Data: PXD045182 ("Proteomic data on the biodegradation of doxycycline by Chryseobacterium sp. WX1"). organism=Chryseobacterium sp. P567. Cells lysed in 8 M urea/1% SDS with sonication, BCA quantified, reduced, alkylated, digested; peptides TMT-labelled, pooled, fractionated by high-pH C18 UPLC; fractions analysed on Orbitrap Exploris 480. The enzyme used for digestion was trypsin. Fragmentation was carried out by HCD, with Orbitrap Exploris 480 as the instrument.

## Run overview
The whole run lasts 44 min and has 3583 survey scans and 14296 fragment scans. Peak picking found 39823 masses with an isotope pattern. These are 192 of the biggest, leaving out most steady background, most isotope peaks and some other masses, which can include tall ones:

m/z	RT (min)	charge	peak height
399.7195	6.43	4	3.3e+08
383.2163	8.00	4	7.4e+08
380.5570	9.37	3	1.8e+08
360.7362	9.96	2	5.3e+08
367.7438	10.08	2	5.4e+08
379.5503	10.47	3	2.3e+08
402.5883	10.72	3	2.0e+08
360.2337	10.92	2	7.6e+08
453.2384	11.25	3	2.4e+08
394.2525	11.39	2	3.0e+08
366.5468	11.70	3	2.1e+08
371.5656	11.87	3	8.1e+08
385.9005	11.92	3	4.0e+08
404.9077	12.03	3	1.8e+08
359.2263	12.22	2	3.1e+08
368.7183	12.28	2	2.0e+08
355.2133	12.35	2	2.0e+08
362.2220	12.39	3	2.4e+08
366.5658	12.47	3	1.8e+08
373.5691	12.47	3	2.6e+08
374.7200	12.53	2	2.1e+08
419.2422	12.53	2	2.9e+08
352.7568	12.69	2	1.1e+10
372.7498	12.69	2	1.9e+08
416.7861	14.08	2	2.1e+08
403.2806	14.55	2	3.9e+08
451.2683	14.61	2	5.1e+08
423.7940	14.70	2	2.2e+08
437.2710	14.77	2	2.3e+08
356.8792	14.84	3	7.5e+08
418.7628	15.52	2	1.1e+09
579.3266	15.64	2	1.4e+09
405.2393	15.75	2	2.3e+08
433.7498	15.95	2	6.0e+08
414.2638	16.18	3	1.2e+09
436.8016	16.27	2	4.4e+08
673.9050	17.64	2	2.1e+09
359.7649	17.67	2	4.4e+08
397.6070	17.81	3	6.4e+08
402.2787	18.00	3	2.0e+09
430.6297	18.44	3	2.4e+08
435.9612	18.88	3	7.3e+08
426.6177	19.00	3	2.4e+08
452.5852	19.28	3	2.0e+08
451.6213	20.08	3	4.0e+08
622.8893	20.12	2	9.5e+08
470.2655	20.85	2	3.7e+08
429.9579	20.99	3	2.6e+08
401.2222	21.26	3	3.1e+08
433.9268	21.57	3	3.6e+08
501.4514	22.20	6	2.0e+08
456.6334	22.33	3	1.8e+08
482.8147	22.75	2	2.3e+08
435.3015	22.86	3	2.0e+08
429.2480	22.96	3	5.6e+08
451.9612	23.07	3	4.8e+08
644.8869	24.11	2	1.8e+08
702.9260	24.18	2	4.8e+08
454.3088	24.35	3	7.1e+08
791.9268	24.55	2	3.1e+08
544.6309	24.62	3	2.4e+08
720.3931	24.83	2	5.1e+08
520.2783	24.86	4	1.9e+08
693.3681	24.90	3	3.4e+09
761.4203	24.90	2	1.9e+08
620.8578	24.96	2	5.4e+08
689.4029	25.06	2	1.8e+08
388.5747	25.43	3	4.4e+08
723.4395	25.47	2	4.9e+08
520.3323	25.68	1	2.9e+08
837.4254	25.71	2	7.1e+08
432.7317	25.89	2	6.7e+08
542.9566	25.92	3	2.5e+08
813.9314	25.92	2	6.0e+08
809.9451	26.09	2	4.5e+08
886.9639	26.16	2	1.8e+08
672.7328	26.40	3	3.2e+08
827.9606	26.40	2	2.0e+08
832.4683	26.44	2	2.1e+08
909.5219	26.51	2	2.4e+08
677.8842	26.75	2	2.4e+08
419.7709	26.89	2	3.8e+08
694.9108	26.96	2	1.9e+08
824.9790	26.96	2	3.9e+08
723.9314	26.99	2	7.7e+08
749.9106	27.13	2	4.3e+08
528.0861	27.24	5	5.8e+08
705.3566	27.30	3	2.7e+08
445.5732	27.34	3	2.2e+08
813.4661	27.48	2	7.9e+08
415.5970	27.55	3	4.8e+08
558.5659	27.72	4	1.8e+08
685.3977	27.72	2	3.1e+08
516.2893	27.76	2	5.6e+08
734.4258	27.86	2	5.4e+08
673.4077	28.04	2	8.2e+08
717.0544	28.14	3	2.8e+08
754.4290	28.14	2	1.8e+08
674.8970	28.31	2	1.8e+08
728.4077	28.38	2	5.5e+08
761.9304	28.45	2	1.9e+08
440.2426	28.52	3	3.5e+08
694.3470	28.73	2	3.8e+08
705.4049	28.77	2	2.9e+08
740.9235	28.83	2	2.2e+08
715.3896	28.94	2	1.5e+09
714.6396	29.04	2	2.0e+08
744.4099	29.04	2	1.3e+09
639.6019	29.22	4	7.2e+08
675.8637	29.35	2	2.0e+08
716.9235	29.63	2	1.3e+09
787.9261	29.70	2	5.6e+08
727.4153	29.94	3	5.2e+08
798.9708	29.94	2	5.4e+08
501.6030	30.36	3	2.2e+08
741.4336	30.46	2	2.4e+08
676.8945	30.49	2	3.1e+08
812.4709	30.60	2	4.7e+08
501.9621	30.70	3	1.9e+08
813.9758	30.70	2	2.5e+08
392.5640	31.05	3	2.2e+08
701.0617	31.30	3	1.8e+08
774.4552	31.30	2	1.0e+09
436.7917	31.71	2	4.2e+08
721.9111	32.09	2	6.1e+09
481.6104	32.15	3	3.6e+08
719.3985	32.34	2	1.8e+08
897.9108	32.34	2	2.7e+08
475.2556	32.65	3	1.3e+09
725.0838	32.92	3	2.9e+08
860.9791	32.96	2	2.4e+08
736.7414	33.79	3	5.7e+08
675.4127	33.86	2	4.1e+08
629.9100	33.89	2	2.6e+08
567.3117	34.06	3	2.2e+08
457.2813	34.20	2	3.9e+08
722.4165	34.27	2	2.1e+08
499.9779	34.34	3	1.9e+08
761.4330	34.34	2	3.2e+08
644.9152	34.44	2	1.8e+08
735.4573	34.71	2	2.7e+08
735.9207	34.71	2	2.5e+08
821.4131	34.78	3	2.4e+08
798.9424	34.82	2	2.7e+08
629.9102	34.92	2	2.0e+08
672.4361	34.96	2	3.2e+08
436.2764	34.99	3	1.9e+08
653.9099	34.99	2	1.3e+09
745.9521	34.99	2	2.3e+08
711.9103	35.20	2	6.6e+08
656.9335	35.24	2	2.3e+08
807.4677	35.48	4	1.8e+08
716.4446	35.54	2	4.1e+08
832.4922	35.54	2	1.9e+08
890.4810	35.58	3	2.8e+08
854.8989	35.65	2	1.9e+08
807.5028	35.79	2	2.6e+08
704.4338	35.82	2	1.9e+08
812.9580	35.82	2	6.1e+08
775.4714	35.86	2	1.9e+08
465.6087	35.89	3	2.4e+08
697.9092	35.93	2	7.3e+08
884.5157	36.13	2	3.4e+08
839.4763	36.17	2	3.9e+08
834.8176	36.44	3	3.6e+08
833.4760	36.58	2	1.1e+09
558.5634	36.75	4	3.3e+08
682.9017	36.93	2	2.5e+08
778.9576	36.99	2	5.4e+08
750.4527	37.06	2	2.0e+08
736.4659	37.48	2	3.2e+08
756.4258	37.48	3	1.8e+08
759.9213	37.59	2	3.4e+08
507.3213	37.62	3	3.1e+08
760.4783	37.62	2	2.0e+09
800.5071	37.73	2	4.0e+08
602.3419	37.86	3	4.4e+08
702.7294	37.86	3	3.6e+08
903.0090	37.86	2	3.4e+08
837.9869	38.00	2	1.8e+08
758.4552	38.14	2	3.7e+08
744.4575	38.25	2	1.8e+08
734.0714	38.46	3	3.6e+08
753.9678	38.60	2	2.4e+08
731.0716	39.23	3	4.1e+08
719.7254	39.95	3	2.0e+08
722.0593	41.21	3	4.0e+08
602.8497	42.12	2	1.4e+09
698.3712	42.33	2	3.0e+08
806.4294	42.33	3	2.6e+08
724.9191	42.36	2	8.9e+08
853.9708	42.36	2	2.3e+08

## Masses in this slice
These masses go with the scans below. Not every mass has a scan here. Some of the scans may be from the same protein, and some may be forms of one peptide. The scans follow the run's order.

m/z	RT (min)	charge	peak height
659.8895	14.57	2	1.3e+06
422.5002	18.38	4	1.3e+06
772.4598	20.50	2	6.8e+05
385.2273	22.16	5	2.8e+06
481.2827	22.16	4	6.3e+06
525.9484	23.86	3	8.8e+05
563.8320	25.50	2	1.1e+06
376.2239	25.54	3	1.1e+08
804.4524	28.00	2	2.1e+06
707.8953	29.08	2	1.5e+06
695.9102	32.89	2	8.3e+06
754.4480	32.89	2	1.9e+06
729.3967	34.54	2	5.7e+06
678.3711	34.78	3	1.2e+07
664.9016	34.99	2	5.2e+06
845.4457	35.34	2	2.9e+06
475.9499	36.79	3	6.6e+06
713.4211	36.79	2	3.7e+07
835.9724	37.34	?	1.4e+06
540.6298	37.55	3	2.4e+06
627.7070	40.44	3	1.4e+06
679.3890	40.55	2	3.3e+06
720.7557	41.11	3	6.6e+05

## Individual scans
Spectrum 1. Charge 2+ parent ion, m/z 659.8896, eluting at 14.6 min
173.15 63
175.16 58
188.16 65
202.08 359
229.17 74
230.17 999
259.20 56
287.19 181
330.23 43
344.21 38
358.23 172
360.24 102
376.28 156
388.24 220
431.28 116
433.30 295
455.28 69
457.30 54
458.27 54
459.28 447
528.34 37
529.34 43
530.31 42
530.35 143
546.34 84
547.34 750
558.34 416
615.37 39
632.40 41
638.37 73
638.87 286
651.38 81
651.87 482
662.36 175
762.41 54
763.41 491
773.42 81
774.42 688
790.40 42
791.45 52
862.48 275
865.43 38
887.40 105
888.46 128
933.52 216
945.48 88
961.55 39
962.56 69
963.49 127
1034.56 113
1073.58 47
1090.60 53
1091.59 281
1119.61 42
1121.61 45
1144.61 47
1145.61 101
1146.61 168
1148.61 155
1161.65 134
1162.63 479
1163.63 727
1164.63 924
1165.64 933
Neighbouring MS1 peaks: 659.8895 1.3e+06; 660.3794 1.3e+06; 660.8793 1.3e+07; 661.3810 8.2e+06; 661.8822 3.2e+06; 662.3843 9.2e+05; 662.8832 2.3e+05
Ions assigned: none made
Suggested sequence: unassigned

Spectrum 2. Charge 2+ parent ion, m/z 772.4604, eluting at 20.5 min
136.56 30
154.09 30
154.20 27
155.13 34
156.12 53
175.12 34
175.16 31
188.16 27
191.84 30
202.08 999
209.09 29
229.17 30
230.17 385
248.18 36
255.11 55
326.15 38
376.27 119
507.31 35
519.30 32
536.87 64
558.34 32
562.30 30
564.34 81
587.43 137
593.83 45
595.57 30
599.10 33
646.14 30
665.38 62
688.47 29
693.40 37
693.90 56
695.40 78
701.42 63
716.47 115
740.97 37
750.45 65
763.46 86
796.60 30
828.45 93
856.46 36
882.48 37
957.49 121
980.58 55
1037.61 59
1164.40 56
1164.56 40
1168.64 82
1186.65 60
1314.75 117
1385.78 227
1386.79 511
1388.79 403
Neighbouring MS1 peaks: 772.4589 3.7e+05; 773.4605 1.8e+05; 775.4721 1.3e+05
Ions assigned:
y(1) +K(tmt)	376.27
y(2) +M	507.31
y(3) +G	564.34
y(4) +T	665.38
y(5) +Y	828.45
y(6) +E	957.49
b(1) +(tmt)-K(tmt)	587.43
b(2) +E	716.47
b(4) +YT	980.58
b(5) +G	1037.61
b(5)++	519.30
b(6) +M	1168.64
a(2)	688.47
p-H2O++	763.46
intact tag	230.17
Suggested sequence: (tmt)-K(tmt)EYTGMK(tmt)
Conf.: 99%

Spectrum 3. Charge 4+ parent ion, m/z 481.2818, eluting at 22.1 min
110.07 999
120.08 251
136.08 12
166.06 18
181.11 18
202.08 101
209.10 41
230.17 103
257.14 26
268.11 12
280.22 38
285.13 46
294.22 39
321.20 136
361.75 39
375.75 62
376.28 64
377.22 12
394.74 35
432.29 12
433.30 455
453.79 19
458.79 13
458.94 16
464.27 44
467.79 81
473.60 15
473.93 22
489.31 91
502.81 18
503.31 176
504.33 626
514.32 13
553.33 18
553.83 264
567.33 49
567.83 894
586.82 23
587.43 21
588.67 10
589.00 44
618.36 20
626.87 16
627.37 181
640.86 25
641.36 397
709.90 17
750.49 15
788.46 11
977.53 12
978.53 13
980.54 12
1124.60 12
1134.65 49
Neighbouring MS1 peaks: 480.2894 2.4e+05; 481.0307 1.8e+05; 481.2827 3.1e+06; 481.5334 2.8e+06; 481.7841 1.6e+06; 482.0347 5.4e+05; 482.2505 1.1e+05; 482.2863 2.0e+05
Ions assigned:
y(1) +K(tmt)	376.28
y(2) +G	433.30
y(3) +A	504.33
y(4)++ +H	321.20
y(5) +F	788.46
y(5)++	394.74
y(9)++	586.82
b(1) +(tmt)-K(tmt)	587.43
b(1)++	294.22
b(2) +Y	750.49
b(2)++	375.75
b(4)++ +PS	467.79
b(5)++ +A	503.31
b(6) +E	1134.65
b(6)++	567.83
b(7)++ +F	641.36
b(8)++ +H	709.90
b(8)+++	473.60
b(4)-H2O++	458.79
int(HA-CO)	181.11
int(HA)	209.10
int(FH-CO)	257.14
int(FH)	285.13
immonium H	110.07
immonium F	120.08
immonium Y	136.08
intact tag	230.17
b(8)+++ isotope	473.93
Suggested sequence: (tmt)-K(tmt)YPSAEFHAGK(tmt)
Conf.: 99%

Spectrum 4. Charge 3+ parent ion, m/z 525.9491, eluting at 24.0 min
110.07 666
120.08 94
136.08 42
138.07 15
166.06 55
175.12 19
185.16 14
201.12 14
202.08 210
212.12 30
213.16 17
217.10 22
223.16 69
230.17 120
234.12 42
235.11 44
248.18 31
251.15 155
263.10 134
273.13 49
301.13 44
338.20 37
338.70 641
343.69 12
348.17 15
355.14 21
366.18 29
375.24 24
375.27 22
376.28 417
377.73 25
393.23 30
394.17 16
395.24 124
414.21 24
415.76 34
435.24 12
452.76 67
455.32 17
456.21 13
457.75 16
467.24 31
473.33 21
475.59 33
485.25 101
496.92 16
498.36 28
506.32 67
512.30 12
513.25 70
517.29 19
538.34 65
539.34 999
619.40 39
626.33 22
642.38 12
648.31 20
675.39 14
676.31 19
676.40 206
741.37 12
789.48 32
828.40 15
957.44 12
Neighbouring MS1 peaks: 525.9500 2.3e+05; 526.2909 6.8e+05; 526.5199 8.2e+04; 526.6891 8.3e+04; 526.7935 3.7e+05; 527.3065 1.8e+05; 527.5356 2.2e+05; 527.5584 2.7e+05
Ions assigned:
y(1) +R	175.12
y(3) +SL	375.24
y(4) +H	512.30
y(5) +N	626.33
y(6) +N(deam)	741.37
y(7) +S	828.40
y(8) +E	957.44
b(1) +(tmt)-Y	393.23
b(2) +I	506.32
b(3) +I	619.40
immonium H	110.07
immonium Y	136.08
intact tag	230.17
Suggested sequence: (tmt)-YIIESN(deam)NHSLR
Conf.: 90%

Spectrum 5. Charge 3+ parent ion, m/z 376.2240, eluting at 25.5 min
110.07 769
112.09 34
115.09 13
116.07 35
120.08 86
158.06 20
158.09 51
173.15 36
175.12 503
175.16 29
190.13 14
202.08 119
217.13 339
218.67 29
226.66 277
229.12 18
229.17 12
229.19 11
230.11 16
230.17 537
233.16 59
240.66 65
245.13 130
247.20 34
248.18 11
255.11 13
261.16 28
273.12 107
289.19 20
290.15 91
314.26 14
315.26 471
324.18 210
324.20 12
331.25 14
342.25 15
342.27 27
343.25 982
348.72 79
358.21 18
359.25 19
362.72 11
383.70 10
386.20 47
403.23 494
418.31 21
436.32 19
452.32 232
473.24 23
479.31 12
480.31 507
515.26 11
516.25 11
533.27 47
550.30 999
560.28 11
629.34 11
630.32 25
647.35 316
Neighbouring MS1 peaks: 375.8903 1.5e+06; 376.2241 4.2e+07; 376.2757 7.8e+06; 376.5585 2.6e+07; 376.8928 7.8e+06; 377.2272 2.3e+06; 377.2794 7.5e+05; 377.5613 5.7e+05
Ions assigned:
y(1) +R	175.12
y(2) +D	290.15
y(3) +L	403.23
y(4) +F	550.30
y(5) +P	647.35
y(5)++	324.18
b(1) +(tmt)-I	343.25
b(2) +H	480.31
b(2)++	240.66
b(3)++ +P	289.19
b(4)++ +F	362.72
y(1)-NH3	158.09
y(2)-NH3	273.12
y(3)-NH3	386.20
y(4)-NH3	533.27
y(5)-H2O	629.34
y(5)-NH3	630.32
y(6)-H2O++	383.70
a(1)	315.26
a(2)	452.32
int(PF-CO)	217.13
int(LD)	229.12
int(FL-CO)	233.16
int(PF)	245.13
int(FL)	261.16
int(PFL)	358.21
int(PFLD)	473.24
immonium H	110.07
immonium R-NH3	112.09
immonium F	120.08
intact tag	230.17
Suggested sequence: (tmt)-IHPFLDR
Conf.: 95%

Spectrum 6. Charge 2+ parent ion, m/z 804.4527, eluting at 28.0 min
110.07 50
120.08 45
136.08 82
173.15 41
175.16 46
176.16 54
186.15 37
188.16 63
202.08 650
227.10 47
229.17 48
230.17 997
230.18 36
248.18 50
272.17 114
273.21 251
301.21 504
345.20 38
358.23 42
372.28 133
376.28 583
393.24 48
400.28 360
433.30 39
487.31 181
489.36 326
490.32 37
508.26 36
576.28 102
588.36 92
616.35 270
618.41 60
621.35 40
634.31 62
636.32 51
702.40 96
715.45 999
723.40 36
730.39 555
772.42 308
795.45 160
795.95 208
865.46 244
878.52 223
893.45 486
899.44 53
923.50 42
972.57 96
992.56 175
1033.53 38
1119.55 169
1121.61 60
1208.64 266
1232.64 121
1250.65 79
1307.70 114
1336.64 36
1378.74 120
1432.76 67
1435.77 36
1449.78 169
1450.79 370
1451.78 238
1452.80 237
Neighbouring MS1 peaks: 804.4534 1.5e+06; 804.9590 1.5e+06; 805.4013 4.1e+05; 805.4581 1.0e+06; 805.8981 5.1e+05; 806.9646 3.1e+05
Ions assigned:
y(1) +K(tmt)	376.28
y(2) +L	489.36
y(3) +E	618.41
y(4) +P	715.45
y(5) +Y	878.52
y(6) +N	992.56
y(7) +E	1121.61
y(8) +S	1208.64
y(9) +V	1307.70
b(1) +(tmt)-A	301.21
b(2) +V	400.28
b(3) +S	487.31
b(4) +E	616.35
b(5) +N	730.39
b(6) +Y	893.45
b(8) +PE	1119.55
b(9) +L	1232.64
a(1)	273.21
a(2)	372.28
a(4)	588.36
a(5)	702.40
a(6)	865.46
p-H2O++	795.45
int(PE)	227.10
immonium Y	136.08
intact tag	230.17
p-H2O++ isotope	795.95
Suggested sequence: (tmt)-AVSENYPELK(tmt)
Conf.: 99%

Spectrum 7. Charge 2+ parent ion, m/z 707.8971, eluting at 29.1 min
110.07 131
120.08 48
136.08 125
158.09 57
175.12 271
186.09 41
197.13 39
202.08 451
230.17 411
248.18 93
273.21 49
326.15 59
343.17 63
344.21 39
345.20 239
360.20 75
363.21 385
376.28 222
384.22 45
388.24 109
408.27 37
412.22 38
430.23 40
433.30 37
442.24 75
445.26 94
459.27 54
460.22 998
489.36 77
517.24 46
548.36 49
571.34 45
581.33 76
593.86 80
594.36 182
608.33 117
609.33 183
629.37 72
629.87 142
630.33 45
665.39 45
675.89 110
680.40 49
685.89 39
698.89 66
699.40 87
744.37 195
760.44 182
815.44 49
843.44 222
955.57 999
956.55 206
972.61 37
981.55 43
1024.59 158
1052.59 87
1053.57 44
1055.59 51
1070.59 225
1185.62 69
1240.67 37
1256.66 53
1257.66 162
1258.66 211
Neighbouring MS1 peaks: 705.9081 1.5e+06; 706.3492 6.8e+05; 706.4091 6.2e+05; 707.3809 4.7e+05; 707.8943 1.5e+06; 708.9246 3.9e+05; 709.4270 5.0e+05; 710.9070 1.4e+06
Ions assigned:
y(1) +R	175.12
y(3) +GQ	360.20
y(4) +V	459.27
y(9)	955.57
y(10) +N(deam)	1070.59
b(1) +(tmt)-D	345.20
b(2) +N(deam)	460.22
b(3) +G	517.24
b(4) +I	630.33
b(5) +N	744.37
b(6) +V	843.44
b(8) +IV	1055.59
b(10) +GQ	1240.67
y(1)-NH3	158.09
y(3)-NH3	343.17
y(4)-NH3	442.24
y(10)-NH3	1053.57
a(6)	815.44
p-H2O++	698.89
int(GQ)	186.09
int(GINV)	384.22
intact tag	230.17
Suggested sequence: (tmt)-DN(deam)GINVIVGQR
Conf.: 99%

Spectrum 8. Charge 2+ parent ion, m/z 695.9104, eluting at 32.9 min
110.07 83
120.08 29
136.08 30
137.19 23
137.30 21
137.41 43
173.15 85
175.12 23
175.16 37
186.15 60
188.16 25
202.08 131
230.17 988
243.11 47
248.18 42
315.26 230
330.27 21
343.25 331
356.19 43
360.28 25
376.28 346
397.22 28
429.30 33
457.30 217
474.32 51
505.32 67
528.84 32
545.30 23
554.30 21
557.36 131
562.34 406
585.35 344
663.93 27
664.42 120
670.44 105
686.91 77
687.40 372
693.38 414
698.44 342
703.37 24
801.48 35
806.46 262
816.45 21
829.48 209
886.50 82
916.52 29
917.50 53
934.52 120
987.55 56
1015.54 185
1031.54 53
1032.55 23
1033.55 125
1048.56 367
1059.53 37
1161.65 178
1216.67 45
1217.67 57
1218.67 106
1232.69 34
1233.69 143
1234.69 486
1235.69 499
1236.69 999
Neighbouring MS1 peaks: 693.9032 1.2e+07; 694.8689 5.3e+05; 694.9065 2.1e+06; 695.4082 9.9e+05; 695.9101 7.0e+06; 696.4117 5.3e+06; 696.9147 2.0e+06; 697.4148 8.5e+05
Ions assigned:
y(1) +K(tmt)	376.28
y(2) +E	505.32
y(3) +G	562.34
y(4) +M	693.38
y(5) +L	806.46
y(6) +Q	934.52
y(7) +N	1048.56
b(1) +(tmt)-L	343.25
b(2) +N	457.30
b(3) +Q	585.35
b(4) +L	698.44
b(5) +M	829.48
b(6) +G	886.50
b(7) +E	1015.54
y(6)-H2O	916.52
y(6)-NH3	917.50
y(7)-NH3	1031.54
a(1)	315.26
a(2)	429.30
a(3)	557.36
a(4)	670.44
a(5)	801.48
a(7)	987.55
p-H2O++	686.91
p-NH3++	687.40
int(NQ)	243.11
int(NQL)	356.19
intact tag	230.17
Suggested sequence: (tmt)-LNQLMGEK(tmt)
Conf.: 99%

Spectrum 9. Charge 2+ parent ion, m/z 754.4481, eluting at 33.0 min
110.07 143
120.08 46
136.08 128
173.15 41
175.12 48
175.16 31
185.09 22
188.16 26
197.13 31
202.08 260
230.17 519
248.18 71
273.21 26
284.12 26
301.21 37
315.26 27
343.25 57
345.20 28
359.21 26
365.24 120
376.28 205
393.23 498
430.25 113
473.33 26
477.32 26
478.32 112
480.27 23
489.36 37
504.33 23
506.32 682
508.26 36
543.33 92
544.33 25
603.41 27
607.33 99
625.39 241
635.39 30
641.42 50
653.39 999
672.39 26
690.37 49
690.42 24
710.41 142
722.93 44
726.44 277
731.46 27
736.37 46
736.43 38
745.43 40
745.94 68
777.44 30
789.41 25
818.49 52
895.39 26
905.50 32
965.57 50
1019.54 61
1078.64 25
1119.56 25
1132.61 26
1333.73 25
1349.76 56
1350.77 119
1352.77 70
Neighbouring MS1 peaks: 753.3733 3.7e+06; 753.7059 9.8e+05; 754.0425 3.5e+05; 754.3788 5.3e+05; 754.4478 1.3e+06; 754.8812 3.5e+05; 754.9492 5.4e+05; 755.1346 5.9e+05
Ions assigned:
y(1) +K(tmt)	376.28
y(2) +I	489.36
y(3) +N	603.41
y(4) +Q	731.46
y(5) +S	818.49
y(6) +F	965.57
y(7) +L	1078.64
b(1) +(tmt)-A	301.21
b(2) +E	430.25
b(3) +L	543.33
b(5) +FS	777.44
b(6) +Q	905.50
b(7) +N	1019.54
b(8) +I	1132.61
b(4)-H2O	672.39
a(1)	273.21
p-NH3++	745.94
immonium F	120.08
intact tag	230.17
Suggested sequence: (tmt)-AELFSQNIK(tmt)
Conf.: 99%

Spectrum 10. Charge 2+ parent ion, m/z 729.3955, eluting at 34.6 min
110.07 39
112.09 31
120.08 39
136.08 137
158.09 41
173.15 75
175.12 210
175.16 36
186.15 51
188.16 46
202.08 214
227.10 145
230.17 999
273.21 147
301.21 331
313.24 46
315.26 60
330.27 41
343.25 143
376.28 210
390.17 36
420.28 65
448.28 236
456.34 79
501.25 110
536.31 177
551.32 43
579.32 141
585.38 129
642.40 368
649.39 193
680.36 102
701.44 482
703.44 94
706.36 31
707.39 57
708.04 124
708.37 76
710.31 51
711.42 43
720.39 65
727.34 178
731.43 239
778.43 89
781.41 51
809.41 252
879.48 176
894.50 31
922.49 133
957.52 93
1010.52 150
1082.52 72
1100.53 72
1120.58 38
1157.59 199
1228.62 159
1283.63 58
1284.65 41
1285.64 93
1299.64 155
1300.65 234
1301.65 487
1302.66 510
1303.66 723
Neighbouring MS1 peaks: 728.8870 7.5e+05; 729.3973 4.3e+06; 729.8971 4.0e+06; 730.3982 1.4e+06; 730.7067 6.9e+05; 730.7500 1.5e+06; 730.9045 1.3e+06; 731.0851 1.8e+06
Ions assigned:
y(1) +K(tmt)	376.28
y(2) +C(cam)	536.31
y(3) +L	649.39
y(4) +E	778.43
y(5) +T	879.48
y(6) +M	1010.52
y(7) +F	1157.59
b(1) +(tmt)-A	301.21
b(2) +F	448.28
b(3) +M	579.32
b(4) +T	680.36
b(5) +E	809.41
b(6) +L	922.49
b(7) +C(cam)	1082.52
a(1)	273.21
a(2)	420.28
a(3)	551.32
a(5)	781.41
a(6)	894.50
p-H2O++	720.39
immonium F	120.08
intact tag	230.17
Suggested sequence: (tmt)-AFMTELC(cam)K(tmt)
Conf.: 99%

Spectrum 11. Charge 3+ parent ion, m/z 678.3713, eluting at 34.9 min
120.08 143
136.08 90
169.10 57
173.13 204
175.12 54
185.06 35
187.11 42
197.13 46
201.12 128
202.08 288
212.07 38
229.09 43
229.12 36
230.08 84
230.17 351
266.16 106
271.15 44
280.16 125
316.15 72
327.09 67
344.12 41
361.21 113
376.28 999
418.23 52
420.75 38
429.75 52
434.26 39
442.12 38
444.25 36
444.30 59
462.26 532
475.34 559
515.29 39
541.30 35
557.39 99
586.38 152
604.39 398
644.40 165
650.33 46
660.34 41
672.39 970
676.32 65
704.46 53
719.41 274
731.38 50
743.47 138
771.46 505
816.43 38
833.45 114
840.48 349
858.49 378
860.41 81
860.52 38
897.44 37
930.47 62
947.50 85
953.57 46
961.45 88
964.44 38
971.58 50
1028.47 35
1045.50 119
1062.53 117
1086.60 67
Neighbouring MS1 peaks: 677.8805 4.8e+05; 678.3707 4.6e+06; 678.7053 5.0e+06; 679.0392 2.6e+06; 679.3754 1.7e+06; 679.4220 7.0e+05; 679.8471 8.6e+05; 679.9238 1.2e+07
Ions assigned:
y(1) +K(tmt)	376.28
y(2) +V	475.34
y(3) +E	604.39
y(4) +D	719.41
y(5) +N	833.45
y(6) +N	947.50
y(7) +D	1062.53
b(1) +(tmt)-M	361.21
b(2) +T	462.26
b(4) +PL	672.39
b(5) +V	771.46
b(6) +S	858.49
b(7) +I	971.58
b(8) +D	1086.60
y(3)-H2O	586.38
y(5)-NH3	816.43
y(6)-NH3	930.47
y(7)-NH3	1045.50
b(2)-H2O	444.25
b(3)-H2O	541.30
b(6)-H2O	840.48
b(7)-H2O	953.57
a(2)	434.26
a(4)	644.40
a(5)	743.47
int(VS-H2O)	169.10
int(SI-CO)	173.13
int(VS)	187.11
int(SI)	201.12
int(NN)	229.09
int(ID)	229.12
int(DN)	230.08
int(SID)	316.15
int(DNN)	344.12
intact tag	230.17
Suggested sequence: (tmt)-MTPLVSIDNNDEVK(tmt)
Conf.: 99%

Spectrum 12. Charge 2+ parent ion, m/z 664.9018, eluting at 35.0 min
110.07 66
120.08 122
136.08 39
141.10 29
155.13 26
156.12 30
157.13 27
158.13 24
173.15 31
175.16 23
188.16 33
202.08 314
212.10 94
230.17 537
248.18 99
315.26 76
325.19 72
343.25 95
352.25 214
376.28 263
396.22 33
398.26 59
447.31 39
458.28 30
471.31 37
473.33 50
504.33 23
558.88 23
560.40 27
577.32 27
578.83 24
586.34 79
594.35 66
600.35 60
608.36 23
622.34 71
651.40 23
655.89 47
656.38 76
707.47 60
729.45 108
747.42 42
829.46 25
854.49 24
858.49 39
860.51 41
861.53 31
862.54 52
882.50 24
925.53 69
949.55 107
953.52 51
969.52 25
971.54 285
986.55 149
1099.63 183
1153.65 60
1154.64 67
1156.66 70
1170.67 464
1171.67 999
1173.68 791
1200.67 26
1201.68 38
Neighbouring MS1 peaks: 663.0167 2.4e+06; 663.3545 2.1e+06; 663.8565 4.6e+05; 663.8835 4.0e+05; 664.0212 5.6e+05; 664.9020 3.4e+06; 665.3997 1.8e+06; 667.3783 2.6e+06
Ions assigned:
y(1) +K(tmt)	376.28
y(2) +A	447.31
y(3) +I	560.40
y(4) +F	707.47
y(5) +E(na)	858.49
y(6) +Q	986.55
b(1) +(tmt)-I	343.25
b(2) +Q	471.31
b(3) +E(na)	622.34
b(6) +FIA	953.52
y(6)-NH3	969.52
a(1)	315.26
a(3)	594.35
a(6)	925.53
p-H2O++	655.89
p-NH3++	656.38
immonium F	120.08
intact tag	230.17
Suggested sequence: (tmt)-IQEFIAK(tmt) + a sodium ion in place of a proton (+21.982 Da) (site open)
Conf.: 90%

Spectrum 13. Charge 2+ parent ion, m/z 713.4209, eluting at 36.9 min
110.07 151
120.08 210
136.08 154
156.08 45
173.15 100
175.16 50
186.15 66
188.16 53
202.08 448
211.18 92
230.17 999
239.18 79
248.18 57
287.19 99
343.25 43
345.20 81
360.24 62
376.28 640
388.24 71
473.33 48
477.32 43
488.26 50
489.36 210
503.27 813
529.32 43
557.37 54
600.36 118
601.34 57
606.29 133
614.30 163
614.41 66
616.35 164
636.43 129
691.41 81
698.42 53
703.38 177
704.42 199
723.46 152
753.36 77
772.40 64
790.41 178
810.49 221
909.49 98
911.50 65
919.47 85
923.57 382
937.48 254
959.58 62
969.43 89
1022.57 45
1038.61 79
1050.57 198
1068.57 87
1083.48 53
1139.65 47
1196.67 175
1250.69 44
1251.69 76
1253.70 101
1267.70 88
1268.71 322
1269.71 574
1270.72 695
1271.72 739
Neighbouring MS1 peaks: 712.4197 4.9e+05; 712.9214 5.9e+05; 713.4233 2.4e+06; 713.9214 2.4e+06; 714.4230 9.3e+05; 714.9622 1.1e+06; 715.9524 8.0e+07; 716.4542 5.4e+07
Ions assigned:
y(1) +K(tmt)	376.28
y(2) +L	489.36
y(3) +F	636.43
y(4) +S	723.46
y(5) +S	810.49
y(6) +L	923.57
y(7) +D	1038.61
y(8) +T	1139.65
b(1) +(tmt)-G	287.19
b(2) +T	388.24
b(3) +D	503.27
b(4) +L	616.35
b(5) +S	703.38
b(6) +S	790.41
b(7) +F	937.48
b(8) +L	1050.57
b(6)-H2O	772.40
b(7)-H2O	919.47
a(2)	360.24
a(7)	909.49
a(8)	1022.57
p-H2O++	704.42
immonium F	120.08
intact tag	230.17
Suggested sequence: (tmt)-GTDLSSFLK(tmt)
Conf.: 99%

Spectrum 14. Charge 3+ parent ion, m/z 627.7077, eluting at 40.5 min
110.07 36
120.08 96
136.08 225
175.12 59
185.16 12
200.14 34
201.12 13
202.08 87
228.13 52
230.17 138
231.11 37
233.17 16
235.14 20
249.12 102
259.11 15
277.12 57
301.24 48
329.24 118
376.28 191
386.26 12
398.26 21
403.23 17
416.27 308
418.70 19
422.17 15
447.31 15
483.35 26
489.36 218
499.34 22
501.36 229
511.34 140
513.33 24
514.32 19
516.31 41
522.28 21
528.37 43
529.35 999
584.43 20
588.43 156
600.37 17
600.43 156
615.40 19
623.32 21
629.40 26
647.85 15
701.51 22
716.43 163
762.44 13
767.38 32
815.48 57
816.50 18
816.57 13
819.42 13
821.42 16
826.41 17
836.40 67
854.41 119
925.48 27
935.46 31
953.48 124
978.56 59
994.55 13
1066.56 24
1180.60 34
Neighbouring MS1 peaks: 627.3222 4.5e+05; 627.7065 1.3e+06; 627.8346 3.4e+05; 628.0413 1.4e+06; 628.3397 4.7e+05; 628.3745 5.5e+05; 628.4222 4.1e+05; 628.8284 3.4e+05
Ions assigned:
y(1) +K(tmt)	376.28
y(2) +L	489.36
y(3) +V	588.43
y(4) +I	701.51
b(2) +(tmt)-YE	522.28
b(3) +T	623.32
b(5) +SG	767.38
b(6) +S	854.41
b(7) +V	953.48
b(8) +I	1066.56
b(9) +N	1180.60
b(6)-H2O	836.40
b(7)-H2O	935.46
a(6)	826.41
a(7)	925.48
immonium Y	136.08
intact tag	230.17
Suggested sequence: (tmt)-YETSGSVINIVLK(tmt)
Conf.: 99%

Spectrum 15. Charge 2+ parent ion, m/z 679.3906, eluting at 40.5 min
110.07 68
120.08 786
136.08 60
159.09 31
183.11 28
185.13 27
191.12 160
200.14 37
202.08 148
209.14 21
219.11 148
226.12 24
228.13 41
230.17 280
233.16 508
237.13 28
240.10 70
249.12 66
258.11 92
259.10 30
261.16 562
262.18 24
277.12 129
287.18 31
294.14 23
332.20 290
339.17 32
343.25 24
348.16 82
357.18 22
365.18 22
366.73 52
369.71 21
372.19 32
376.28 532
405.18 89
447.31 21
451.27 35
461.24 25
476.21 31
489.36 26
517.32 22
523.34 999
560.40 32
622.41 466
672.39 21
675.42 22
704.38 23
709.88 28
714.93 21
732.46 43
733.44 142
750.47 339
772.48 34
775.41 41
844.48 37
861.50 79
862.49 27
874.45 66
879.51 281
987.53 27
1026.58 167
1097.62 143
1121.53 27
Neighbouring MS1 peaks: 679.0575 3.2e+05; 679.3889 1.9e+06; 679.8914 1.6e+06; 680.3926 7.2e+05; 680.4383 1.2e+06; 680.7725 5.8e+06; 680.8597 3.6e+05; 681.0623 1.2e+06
Ions assigned:
y(1) +K(tmt)	376.28
y(2) +F	523.34
y(3) +V	622.41
y(4) +Q	750.47
y(5) +E	879.51
y(6) +F	1026.58
y(7) +A	1097.62
b(2) +FL	261.16
b(3) +A	332.20
y(4)-H2O	732.46
y(4)-NH3	733.44
y(5)-H2O	861.50
y(5)-NH3	862.49
a(2)	233.16
int(LA)	185.13
int(AF-CO)	191.12
int(QV-CO)	200.14
int(AF)	219.11
int(QV)	228.13
int(EQ-H2O)	240.10
int(FE-CO)	249.12
int(EQ)	258.11
int(FE)	277.12
int(EQV-H2O)	339.17
int(AFE)	348.16
int(EQV)	357.18
int(FEQ)	405.18
int(LAFE)	461.24
int(AFEQ)	476.21
immonium F	120.08
intact tag	230.17
Suggested sequence: FLAFEQVFK(tmt)
Conf.: 99%

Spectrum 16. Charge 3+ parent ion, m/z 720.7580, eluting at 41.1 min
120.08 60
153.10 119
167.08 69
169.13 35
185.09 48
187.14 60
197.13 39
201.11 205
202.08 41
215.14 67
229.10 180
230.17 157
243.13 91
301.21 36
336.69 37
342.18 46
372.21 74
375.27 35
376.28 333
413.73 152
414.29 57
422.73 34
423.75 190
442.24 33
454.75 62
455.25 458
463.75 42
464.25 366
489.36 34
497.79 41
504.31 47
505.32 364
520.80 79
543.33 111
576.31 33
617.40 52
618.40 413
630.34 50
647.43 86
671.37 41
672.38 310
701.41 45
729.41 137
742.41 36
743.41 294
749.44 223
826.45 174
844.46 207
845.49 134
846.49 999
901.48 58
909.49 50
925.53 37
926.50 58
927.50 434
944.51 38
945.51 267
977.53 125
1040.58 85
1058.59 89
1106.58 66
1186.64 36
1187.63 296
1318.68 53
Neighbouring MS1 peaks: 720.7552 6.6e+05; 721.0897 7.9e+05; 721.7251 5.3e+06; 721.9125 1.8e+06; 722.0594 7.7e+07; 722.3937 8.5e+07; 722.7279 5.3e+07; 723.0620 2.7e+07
Ions assigned:
y(1) +K(tmt)	376.28
y(2) +L	489.36
y(4) +GT	647.43
b(4)	630.34
b(5) +V	729.41
b(7) +PV	925.53
a(5)	701.41
immonium F	120.08
intact tag	230.17
Suggested sequence: (tmt)-TQNGVPVFLNDVGTLK(tmt)
Conf.: 65%

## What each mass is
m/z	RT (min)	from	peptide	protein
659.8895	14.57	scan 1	no label	-
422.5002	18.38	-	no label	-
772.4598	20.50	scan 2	(tmt)-K(tmt)EYTGMK(tmt)	Glutamate dehydrogenase (A0A411DRP5)
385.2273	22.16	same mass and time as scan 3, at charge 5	(tmt)-K(tmt)YPSAEFHAGK(tmt)	Glutamate dehydrogenase (A0A411DRP5)
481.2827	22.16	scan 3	(tmt)-K(tmt)YPSAEFHAGK(tmt)	Glutamate dehydrogenase (A0A411DRP5)
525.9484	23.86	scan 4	(tmt)-YIIESN(deam)NHSLR	a variant or close relative of Efflux RND transporter permease subunit (A0A411DK41)
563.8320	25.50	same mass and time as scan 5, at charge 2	(tmt)-IHPFLDR	Efflux RND transporter permease subunit (A0A411DK41)
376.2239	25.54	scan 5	(tmt)-IHPFLDR	Efflux RND transporter permease subunit (A0A411DK41)
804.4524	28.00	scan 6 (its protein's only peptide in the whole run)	(tmt)-AVSENYPELK(tmt)	LemA family protein (A0AAD0YW55) (rests on one peptide)
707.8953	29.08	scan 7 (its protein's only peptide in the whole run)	(tmt)-DN(deam)GINVIVGQR	ilvC (rests on one peptide)
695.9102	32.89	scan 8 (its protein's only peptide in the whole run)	(tmt)-LNQLMGEK(tmt)	era (rests on one peptide)
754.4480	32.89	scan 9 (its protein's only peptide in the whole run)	(tmt)-AELFSQNIK(tmt)	SDR family oxidoreductase (A0A411DLA3) (rests on one peptide)
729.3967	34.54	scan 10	(tmt)-AFMTELC(cam)K(tmt)	Glutamate dehydrogenase (A0A411DRP5)
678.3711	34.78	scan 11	(tmt)-MTPLVSIDNNDEVK(tmt)	TonB-dependent receptor (A0A411DKL4)
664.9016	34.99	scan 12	(tmt)-IQEFIAK(tmt) + a sodium ion in place of a proton (+21.982 Da) (site open)	Glutamate dehydrogenase (A0A411DRP5)
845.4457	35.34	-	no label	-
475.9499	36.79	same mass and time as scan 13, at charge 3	(tmt)-GTDLSSFLK(tmt)	Efflux RND transporter permease subunit (A0A411DK41)
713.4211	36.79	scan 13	(tmt)-GTDLSSFLK(tmt)	Efflux RND transporter permease subunit (A0A411DK41)
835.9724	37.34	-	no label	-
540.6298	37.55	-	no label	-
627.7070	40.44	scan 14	(tmt)-YETSGSVINIVLK(tmt)	TonB-dependent receptor (A0A411DKL4)
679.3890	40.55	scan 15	FLAFEQVFK(tmt)	Glutamate dehydrogenase (A0A411DRP5)
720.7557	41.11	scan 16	(tmt)-TQNGVPVFLNDVGTLK(tmt) (uncertain)	Efflux RND transporter permease subunit (A0A411DK41), if the peptide is right

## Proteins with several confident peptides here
- Scans 2, 3, 10, 12 and 15: 5 peptides of Glutamate dehydrogenase (EU348_18330, A0A411DRP5, Chryseobacterium indologenes). These scans cover residues 10-16, 46-52, 111-119, 152-159 and 302-312 of its 452 residues.
- Scans 4, 5 and 13: 3 peptides of Efflux RND transporter permease subunit (EU348_05800, A0A411DK41, Chryseobacterium indologenes) or of its close relatives. Scan 16 may belong here too.
- Scans 11 and 14: 2 peptides of TonB-dependent receptor (EU348_06805, A0A411DKL4, Chryseobacterium indologenes). These scans cover residues 77-90 and 137-149 of its 728 residues.